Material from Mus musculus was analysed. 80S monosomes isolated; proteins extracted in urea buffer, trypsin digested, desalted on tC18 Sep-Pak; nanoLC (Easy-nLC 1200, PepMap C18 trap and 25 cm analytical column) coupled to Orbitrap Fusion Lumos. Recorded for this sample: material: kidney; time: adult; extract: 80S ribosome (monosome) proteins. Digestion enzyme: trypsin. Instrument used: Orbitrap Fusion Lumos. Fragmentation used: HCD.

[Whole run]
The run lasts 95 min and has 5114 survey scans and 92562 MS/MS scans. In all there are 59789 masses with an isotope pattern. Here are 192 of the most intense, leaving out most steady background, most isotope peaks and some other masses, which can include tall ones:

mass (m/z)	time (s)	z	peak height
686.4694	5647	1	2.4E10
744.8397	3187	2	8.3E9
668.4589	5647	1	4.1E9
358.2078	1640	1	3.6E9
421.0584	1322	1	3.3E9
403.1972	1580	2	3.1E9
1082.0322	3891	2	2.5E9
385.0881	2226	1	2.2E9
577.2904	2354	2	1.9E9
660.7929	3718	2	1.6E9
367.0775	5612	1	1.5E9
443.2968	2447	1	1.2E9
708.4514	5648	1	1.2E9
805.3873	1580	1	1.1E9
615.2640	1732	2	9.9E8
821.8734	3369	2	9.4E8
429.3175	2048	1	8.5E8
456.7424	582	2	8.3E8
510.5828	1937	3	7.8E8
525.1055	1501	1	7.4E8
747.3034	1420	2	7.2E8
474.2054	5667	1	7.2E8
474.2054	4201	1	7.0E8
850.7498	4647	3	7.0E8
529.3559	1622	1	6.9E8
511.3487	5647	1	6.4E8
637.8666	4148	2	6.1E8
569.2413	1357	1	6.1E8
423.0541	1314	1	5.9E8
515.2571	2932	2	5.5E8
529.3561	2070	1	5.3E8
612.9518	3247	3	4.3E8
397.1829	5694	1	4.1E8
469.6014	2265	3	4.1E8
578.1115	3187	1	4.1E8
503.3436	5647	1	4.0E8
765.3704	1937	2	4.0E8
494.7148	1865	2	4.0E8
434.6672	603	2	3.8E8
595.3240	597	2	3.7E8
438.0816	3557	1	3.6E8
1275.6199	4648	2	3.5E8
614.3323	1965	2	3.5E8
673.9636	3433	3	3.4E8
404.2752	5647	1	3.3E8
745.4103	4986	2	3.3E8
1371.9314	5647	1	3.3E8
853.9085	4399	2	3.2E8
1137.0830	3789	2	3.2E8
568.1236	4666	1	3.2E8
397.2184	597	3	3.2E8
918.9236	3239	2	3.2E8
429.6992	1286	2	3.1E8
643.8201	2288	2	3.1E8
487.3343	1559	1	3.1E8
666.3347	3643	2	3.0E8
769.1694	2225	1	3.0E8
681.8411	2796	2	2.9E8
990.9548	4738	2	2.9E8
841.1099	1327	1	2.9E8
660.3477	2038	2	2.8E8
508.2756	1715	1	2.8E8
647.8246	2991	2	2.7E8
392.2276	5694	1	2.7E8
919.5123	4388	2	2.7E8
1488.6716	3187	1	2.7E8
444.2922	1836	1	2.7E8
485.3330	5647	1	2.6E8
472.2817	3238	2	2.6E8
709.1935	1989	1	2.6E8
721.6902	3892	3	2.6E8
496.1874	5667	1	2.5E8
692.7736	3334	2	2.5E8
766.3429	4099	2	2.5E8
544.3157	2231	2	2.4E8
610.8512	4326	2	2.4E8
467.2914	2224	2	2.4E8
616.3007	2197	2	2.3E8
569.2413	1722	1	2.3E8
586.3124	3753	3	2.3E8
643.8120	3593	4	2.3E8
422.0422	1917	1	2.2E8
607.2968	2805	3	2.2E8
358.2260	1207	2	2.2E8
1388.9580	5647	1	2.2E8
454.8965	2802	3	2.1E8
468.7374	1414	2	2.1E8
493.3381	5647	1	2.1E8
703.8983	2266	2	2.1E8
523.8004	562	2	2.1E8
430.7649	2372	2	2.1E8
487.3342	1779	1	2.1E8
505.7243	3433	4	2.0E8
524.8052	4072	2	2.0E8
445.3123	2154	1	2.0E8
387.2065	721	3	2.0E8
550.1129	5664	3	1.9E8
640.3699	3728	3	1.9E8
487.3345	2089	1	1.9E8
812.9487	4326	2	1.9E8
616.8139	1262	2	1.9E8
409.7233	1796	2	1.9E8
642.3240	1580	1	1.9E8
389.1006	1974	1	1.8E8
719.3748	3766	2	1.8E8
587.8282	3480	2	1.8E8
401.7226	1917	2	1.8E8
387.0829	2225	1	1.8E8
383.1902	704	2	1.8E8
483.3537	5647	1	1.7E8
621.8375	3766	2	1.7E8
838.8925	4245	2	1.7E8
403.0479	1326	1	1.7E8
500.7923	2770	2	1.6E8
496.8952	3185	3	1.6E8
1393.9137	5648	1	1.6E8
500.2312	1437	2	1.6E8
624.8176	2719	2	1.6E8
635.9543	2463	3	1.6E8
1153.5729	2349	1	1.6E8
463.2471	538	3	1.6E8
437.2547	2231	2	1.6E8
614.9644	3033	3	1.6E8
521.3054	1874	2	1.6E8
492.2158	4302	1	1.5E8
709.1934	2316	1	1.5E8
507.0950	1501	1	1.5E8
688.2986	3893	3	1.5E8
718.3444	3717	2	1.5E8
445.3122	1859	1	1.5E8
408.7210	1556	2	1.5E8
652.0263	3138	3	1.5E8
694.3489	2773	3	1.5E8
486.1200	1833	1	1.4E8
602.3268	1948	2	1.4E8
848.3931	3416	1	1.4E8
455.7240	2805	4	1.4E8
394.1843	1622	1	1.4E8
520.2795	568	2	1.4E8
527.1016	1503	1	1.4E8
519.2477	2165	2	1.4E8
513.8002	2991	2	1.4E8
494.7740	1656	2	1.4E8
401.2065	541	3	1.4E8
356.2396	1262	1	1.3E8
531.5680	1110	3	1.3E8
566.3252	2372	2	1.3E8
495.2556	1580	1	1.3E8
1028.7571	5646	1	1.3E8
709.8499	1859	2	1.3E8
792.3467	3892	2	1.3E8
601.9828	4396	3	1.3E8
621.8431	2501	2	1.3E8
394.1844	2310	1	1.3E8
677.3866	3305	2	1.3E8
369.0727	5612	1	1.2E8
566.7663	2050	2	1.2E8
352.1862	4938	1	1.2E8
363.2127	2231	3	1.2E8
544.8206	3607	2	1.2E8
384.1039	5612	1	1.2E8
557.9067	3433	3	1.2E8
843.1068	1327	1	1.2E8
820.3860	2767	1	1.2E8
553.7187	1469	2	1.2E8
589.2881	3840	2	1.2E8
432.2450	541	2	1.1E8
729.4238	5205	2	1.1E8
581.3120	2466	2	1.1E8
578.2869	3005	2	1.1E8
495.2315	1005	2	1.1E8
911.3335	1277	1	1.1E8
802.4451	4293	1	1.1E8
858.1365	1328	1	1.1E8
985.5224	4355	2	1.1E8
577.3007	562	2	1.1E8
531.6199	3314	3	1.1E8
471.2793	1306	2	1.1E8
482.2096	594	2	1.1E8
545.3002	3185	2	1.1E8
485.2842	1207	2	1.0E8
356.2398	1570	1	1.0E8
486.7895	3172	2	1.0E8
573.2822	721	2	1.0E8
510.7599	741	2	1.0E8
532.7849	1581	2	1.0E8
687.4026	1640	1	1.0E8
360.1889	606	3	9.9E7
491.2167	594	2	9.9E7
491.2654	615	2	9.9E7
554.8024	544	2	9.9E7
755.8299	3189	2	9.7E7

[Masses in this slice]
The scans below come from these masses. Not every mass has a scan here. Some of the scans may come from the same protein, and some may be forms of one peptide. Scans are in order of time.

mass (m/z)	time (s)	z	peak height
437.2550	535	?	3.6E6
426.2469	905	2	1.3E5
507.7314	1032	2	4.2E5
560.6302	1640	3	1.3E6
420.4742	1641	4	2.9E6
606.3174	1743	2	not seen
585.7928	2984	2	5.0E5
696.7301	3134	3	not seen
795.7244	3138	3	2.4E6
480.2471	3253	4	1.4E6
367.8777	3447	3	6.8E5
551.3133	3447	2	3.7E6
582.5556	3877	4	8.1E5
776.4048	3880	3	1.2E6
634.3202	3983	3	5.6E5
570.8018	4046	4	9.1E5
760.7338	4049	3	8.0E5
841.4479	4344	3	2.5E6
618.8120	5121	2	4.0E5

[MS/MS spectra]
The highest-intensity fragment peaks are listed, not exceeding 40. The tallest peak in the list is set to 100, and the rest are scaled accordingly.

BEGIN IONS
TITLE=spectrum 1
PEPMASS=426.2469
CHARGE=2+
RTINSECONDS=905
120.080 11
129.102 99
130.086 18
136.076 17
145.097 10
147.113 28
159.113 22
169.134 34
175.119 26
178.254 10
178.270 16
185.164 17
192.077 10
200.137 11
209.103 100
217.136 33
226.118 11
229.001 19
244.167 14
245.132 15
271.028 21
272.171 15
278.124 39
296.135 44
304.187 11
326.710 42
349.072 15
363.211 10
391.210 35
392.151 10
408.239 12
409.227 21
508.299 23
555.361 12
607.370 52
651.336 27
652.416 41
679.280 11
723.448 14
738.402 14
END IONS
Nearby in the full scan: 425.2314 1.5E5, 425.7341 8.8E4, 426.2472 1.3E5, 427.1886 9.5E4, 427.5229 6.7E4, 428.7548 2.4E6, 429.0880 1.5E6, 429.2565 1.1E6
Assigned peaks:
ion	m/z
y(5)	607.370
a(2)	217.136
y(1)	175.119
y(4)	508.299
y(3)	409.227
b(2)	245.132
y(2)	272.171
y(6)	738.402
y(5)^2	304.187
Proposed sequence: LMVVHPR
P(correct): 0.90

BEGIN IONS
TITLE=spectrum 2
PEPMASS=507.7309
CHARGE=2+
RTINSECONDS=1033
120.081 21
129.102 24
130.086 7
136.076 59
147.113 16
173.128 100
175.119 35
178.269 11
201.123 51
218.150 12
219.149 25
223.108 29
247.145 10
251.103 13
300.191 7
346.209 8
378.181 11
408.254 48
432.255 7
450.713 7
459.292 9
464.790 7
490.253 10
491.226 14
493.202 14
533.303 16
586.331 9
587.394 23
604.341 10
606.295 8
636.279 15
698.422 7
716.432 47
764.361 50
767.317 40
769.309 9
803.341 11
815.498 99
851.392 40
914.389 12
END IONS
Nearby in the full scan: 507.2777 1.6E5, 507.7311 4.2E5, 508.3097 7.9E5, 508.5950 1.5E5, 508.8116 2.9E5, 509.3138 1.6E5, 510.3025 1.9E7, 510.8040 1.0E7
Assigned peaks:
ion	m/z
immonium Y	136.076
y(2)-NH3	201.123
y(7)	764.361
y(8)	851.392
a(2)	223.108
y(1)-H2O	129.102
y(1)	147.113
b(2)	251.103
y(2)	218.150
y(3)	378.181
y(5)	606.295
y(1)-NH3	130.086
Proposed sequence: YSGTLDC[+57.0215]AK
P(correct): 0.99
Probable second peptide in the scan: SIVEKIQAK (2+), giving b(3) 300.191, y(3) 346.209, y(4) 459.292, y(6) 716.432, y(7) 815.498

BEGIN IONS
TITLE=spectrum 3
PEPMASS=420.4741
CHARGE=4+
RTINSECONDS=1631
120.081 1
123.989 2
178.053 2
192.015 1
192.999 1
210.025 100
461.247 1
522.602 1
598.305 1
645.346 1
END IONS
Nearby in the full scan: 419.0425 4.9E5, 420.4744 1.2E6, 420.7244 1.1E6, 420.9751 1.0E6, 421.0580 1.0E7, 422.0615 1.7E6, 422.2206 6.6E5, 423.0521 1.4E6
Assigned peaks:
ion	m/z
y(13)^3	522.602
immonium F	120.081
y(4)	461.247
y(5)	598.305
y(11)^2	645.346
Proposed sequence: LFEVARDHLHQTGR
P(correct): 0.90

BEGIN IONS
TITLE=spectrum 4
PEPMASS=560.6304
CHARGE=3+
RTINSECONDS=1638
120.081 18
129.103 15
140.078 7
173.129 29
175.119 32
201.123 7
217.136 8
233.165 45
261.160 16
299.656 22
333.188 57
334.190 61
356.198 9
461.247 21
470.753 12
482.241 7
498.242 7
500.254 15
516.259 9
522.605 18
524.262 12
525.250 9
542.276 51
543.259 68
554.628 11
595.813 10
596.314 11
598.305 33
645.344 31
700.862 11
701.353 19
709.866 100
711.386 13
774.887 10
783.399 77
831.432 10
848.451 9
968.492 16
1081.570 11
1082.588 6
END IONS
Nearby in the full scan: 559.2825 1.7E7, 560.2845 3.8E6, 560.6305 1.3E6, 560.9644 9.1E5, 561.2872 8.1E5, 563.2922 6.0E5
Assigned peaks:
ion	m/z
y(12)^2	709.866
y(13)^2	783.399
y(3)	333.188
a(2)	233.165
y(5)	598.305
y(1)	175.119
y(11)^2	645.344
y(5)^2	299.656
y(4)	461.247
y(12)-NH3^2	701.353
y(13)^3	522.605
immonium F	120.081
b(8)	968.492
b(2)	261.160
y(6)	711.386
y(12)-H2O^2	700.862
b(9)	1081.570
y(10)^2 iso1	596.314
b(7)	831.432
y(10)^2	595.813
y(13)-NH3^2	774.887
y(7)	848.451
y(6)^2	356.198
y(8)^2	482.241
Proposed sequence: LFEVARDHLHQTGR picked at isotope +1
P(correct): 0.99

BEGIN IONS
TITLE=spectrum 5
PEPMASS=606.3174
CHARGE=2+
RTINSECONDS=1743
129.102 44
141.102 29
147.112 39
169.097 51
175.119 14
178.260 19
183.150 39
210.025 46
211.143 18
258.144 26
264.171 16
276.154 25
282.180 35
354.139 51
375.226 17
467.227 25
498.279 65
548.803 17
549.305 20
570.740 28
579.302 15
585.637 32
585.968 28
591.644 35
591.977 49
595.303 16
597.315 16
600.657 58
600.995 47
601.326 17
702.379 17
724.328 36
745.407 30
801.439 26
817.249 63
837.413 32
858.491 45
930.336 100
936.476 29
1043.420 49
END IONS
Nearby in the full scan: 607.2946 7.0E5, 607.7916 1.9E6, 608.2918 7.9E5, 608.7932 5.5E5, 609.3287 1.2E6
Assigned peaks:
ion	m/z
y(8)^2	498.279
b(3)	354.139
y(7)	858.491
y(1)-H2O	129.102
y(1)	147.112
b(6)	724.328
b(7)	837.413
y(6)	745.407
b(8)	936.476
y(2)-H2O	258.144
b(4)	467.227
y(2)	276.154
y(9)^2 iso1	549.305
y(9)^2	548.803
y(3)	375.226
precursor-H2O^2	597.315
Proposed sequence: DTHIQEIVEK
P(correct): 0.99

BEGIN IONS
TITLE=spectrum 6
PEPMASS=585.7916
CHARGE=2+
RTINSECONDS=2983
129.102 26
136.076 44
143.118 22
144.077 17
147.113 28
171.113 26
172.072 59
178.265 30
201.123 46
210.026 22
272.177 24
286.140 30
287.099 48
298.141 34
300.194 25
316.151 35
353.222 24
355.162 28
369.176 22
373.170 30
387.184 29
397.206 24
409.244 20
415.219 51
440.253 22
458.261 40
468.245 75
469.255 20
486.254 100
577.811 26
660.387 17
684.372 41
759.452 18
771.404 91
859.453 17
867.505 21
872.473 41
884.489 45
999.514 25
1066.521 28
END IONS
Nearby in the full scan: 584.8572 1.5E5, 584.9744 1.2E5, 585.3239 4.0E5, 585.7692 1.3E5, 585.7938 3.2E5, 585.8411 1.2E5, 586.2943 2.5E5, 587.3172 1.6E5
Assigned peaks:
ion	m/z
y(6)	771.404
b(2)	172.072
b(3)	287.099
y(7)	884.489
immonium Y	136.076
y(5)	684.372
DLS internal	316.151
DLS-H2O internal	298.141
GDLS internal	373.170
GDL internal	286.140
y(1)	147.113
y(1)-H2O	129.102
y(8)	999.514
y(3)	409.244
a(2)	144.077
Proposed sequence: NGDLSFQYVK
P(correct): 0.99

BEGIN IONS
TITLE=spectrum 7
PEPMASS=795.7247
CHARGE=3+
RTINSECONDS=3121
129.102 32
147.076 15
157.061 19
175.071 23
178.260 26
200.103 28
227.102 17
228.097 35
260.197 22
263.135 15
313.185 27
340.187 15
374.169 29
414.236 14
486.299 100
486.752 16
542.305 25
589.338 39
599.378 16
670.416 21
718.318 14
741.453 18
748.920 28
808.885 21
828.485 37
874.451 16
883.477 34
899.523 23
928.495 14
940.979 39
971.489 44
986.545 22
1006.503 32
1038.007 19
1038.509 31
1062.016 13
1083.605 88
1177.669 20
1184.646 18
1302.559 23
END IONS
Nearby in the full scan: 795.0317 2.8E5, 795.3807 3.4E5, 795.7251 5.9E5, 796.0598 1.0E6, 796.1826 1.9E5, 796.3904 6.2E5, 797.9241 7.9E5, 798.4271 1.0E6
Assigned peaks:
ion	m/z
y(4)	486.299
y(11)	1083.605
y(19)^2	940.979
y(8)	828.485
b(3)-H2O	228.097
y(18)^2	883.477
y(20)^2	1006.503
y(1)-H2O	129.102
b(4)	374.169
y(15)^2	748.920
AQ internal	200.103
PSK internal	313.185
y(11)^2	542.305
y(9)	899.523
b(2)	175.071
b(13)	1302.559
y(10)	986.545
y(2)	260.197
y(6)	670.416
b(2)-H2O	157.061
y(12)	1184.646
y(7)	741.453
PE internal	227.102
y(5)	599.378
y(18)-H2O^2	874.451
LPE internal	340.187
a(2)	147.076
PSKT internal	414.236
y(21)-NH3^2	1062.016
Proposed sequence: SSAQMDGPDPSKTPSASAALPELK
P(correct): 0.99

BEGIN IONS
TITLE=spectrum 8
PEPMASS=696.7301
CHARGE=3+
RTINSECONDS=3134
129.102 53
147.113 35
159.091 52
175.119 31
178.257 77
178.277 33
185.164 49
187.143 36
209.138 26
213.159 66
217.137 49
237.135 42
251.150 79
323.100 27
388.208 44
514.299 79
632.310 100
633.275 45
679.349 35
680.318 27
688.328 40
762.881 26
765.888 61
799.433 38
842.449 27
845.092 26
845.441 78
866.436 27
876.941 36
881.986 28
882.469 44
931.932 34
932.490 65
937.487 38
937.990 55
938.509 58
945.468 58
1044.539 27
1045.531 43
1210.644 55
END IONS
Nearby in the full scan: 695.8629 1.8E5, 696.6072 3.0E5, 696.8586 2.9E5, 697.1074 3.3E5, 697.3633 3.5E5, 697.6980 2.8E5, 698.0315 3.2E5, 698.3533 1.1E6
Assigned peaks:
ion	m/z
y(4)	514.299
b(2)	213.159
y(17)^2	938.509
y(11)	1210.644
a(2)	185.164
y(7)	799.433
y(1)	175.119
y(16)^2	881.986
Proposed sequence: VLLSSLKHPSNIAVDPIER
P(correct): 0.90

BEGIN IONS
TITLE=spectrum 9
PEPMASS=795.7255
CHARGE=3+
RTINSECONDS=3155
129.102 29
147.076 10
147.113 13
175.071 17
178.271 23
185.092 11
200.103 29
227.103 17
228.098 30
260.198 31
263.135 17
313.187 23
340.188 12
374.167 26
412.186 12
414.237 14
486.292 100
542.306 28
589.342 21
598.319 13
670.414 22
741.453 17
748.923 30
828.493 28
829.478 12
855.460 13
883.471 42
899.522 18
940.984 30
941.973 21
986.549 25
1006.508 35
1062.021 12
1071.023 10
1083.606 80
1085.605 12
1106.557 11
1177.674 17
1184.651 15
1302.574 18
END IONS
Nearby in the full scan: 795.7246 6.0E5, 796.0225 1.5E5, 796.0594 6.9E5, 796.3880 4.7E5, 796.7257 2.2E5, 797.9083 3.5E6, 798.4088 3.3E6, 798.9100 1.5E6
Same precursor as scan 7. Recurring here: scan 7's y(10), y(11), y(11)^2, y(12), y(15)^2, y(18)^2, y(19)^2 and y(20)^2.
Assigned peaks:
ion	m/z
y(4)	486.292
y(11)	1083.606
y(18)^2	883.471
y(20)^2	1006.508
y(2)	260.198
y(19)^2	940.984
y(15)^2	748.923
b(3)-H2O	228.098
y(1)-H2O	129.102
AQ internal	200.103
y(11)^2	542.306
y(8)	828.493
b(4)	374.167
y(10)	986.549
PSK internal	313.187
y(6)	670.414
y(9)	899.522
b(13)	1302.574
y(7)	741.453
b(2)	175.071
PE internal	227.103
y(12)	1184.651
PSKT internal	414.237
PSKTPS internal	598.319
y(1)	147.113
y(21)-NH3^2	1062.021
LPE internal	340.188
PS internal	185.092
a(2)	147.076
Proposed sequence: SSAQMDGPDPSKTPSASAALPELK
P(correct): 0.99

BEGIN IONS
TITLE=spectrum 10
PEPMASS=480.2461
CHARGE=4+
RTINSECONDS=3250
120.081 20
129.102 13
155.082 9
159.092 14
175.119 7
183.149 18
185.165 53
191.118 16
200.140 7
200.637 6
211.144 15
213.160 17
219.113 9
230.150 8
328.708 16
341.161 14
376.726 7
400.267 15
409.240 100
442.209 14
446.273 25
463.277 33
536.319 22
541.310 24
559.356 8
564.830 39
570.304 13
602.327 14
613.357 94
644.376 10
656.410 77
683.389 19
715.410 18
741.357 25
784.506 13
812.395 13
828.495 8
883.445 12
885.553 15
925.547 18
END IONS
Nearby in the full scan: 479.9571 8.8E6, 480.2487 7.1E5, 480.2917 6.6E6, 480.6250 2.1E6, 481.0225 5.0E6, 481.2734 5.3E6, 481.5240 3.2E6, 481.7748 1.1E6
Assigned peaks:
ion	m/z
y(4)	536.319
immonium F	120.081
y(5)	683.389
y(1)	175.119
Proposed sequence: C[+57.0215]EVNGEKAHPLFTFLR
P(correct): 0.60
Could also be: something unlisted (0.40)
Probable second peptide in the scan: LVPGWTKPITIGR (3+), giving b(2) 213.160, y(4) 446.273, y(5) 559.356, y(6) 656.410, y(7) 784.506, y(8) 885.553

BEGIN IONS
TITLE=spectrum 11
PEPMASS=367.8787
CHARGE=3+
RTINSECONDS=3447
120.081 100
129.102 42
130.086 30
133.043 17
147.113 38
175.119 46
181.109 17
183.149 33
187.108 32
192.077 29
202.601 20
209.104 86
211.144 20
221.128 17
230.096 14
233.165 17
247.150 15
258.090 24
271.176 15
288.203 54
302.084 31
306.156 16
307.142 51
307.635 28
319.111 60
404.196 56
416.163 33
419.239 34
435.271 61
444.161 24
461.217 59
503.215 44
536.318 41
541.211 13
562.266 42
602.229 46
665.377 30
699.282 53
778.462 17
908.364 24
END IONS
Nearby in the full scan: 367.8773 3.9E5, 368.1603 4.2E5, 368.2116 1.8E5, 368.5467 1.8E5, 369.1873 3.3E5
Assigned peaks:
ion	m/z
immonium F	120.081
b(2)	209.104
y(3)	435.271
y(2)	288.203
y(1)	175.119
y(4)	536.318
b(4)	419.239
y(5)-H2O	665.377
a(2)	181.109
y(6)-H2O	778.462
b(3)	306.156
y(2)-NH3	271.176
Proposed sequence: AHPLFTFLR
P(correct): 0.99

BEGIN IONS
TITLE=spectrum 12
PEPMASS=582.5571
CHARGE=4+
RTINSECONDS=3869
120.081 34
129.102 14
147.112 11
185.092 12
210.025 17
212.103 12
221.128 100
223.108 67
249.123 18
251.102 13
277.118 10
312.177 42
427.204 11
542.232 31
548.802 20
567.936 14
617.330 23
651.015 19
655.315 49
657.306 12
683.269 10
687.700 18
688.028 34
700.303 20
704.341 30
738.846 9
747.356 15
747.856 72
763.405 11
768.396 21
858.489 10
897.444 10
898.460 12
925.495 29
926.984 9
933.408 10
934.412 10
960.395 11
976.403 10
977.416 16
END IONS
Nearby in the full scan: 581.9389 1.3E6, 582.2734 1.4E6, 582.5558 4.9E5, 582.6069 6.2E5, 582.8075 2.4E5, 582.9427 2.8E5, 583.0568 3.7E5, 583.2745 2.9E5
Relative to scan 5, the neutral mass is about 1115.58 Da heavier. Shared peaks include that scan's y(1), y(7) and y(9)^2.
Assigned peaks:
ion	m/z
a(2)	221.128
immonium F	120.081
y(15)^2	925.495
y(15)^3	617.330
y(9)^2	548.802
y(16)^3	651.015
b(2)	249.123
y(1)-H2O	129.102
y(1)	147.112
y(12)^2	763.405
y(7)	858.489
Proposed sequence: TFQTPNLWKDTHIQEIVEK
P(correct): 0.90

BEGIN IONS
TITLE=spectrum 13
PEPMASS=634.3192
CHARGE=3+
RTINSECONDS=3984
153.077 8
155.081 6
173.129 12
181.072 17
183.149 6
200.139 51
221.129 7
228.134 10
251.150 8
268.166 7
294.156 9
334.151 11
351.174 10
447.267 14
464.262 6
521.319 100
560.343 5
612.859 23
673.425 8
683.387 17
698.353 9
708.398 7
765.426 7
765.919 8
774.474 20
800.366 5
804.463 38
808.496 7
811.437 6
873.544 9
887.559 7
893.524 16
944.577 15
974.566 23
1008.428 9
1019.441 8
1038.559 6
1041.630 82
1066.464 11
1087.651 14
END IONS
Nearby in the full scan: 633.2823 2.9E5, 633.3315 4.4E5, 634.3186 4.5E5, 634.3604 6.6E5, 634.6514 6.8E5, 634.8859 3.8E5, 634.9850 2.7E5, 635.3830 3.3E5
Assigned peaks:
ion	m/z
y(5)	683.387
y(7)	893.524
y(7)^2	447.267
b(9)	1008.428
y(13)^2	765.426
y(12)^2	708.398
Proposed sequence: C[+39.9949]EVNGEKAHPLFTFLR
P(correct): 0.40
Could also be: something unlisted (0.60)

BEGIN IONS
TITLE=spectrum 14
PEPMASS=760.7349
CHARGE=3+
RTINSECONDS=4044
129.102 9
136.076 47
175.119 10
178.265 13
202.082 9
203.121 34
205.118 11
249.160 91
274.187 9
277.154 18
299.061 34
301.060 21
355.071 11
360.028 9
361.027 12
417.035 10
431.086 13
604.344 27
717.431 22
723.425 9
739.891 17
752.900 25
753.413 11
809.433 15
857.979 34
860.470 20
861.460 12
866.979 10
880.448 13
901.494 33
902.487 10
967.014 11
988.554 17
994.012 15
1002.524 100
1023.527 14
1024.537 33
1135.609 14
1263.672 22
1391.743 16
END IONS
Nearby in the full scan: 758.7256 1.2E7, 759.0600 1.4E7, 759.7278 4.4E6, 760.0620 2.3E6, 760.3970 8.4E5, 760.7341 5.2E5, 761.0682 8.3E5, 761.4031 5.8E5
Assigned peaks:
ion	m/z
y(17)^2	1002.524
a(2)	249.160
immonium Y	136.076
y(14)^2	857.979
y(15)^2	901.494
y(10)	1263.672
b(2)	277.154
y(17)-NH3^2	994.012
y(9)	1135.609
y(1)	175.119
y(6)	723.425
Proposed sequence: YISDSPILQQFQHNIHLAR
P(correct): 0.99

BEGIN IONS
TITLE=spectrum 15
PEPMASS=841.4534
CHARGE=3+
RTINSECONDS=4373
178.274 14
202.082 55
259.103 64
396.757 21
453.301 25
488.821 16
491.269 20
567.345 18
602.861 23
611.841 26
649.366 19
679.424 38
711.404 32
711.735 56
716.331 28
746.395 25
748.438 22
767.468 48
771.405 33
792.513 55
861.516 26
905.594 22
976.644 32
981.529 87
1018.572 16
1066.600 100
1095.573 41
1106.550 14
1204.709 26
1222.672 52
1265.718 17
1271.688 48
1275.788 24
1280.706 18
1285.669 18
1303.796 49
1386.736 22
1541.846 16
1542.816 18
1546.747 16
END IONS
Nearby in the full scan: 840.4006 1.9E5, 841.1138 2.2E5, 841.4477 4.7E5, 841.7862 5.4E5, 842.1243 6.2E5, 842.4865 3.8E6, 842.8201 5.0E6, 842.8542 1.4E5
Assigned peaks:
ion	m/z
y(8)	981.529
b(7)	792.513
y(9)	1095.573
b(6)	679.424
y(6)	771.405
b(9)	976.644
b(8)^2	453.301
b(8)	905.594
b(7)^2	396.757
y(8)^2	491.269
b(12)	1280.706
b(14)	1541.846
y(13)	1546.747
b(9)^2	488.821
Proposed sequence: NRIPVVLLAC[+57.0215]GSFNPITNMHLR
P(correct): 0.90

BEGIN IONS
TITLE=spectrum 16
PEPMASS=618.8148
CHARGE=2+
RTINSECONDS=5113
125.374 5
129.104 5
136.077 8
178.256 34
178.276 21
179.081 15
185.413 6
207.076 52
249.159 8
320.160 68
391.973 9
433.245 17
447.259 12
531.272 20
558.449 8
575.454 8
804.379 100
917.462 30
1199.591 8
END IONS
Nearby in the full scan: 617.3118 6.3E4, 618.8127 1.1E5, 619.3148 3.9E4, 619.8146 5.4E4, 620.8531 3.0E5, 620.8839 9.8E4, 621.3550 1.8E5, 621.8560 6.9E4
Assigned peaks:
ion	m/z
y(6)	804.379
b(2)	320.160
b(1)	207.076
y(7)	917.462
y(4)	531.272
b(3)	433.245
a(1)	179.081
immonium Y	136.077
Proposed sequence: [+43.0058]-YIIWSPVC[+57.0215]R
P(correct): 0.90

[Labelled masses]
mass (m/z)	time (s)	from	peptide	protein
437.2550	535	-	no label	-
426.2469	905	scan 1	LMVVHPR	Egf
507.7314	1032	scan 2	YSGTLDC[+57.0215]AK	Slc25a20
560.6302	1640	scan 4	LFEVARDHLHQTGR picked at isotope +1	Nmnat3
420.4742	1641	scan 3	LFEVARDHLHQTGR	Nmnat3
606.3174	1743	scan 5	DTHIQEIVEK	Nmnat3
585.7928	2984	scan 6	NGDLSFQYVK	Gnpda1
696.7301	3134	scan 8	VLLSSLKHPSNIAVDPIER	Egf
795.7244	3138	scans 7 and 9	SSAQMDGPDPSKTPSASAALPELK	Nmnat3
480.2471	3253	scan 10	C[+57.0215]EVNGEKAHPLFTFLR (uncertain)	Gpx1, if the peptide is right
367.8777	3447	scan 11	AHPLFTFLR	Gpx1
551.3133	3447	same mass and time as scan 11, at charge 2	AHPLFTFLR	Gpx1
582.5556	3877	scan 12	TFQTPNLWKDTHIQEIVEK	Nmnat3
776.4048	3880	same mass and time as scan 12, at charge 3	TFQTPNLWKDTHIQEIVEK	Nmnat3
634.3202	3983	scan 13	C[+39.9949]EVNGEKAHPLFTFLR (only a guess)	Gpx1, if the peptide is right
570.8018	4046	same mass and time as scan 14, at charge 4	YISDSPILQQFQHNIHLAR	Nmnat3
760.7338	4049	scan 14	YISDSPILQQFQHNIHLAR	Nmnat3
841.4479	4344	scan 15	NRIPVVLLAC[+57.0215]GSFNPITNMHLR	Nmnat3
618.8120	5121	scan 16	[+43.0058]-YIIWSPVC[+57.0215]R	Gpx1

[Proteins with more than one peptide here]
- Scans 1 and 8: 2 peptides of Pro-epidermal growth factor (Egf, P01132). These scans cover residues 159-177 and 301-307 of its 1217 residues.
- Scans 3, 4, 5, 7, 9, 12, 14 and 15: 6 peptides of Nicotinamide/nicotinic acid mononucleotide adenylyltransferase 3 (Nmnat3, Q99JR6). These scans cover residues 3-38, 107-130, 140-158 and 174-192 of its 245 residues.
- Scans 11 and 16: 2 peptides of Glutathione peroxidase 1 (Gpx1, P11352). These scans cover residues 120-128 and 147-155 of its 201 residues. Scans 10 and 13 may belong here too.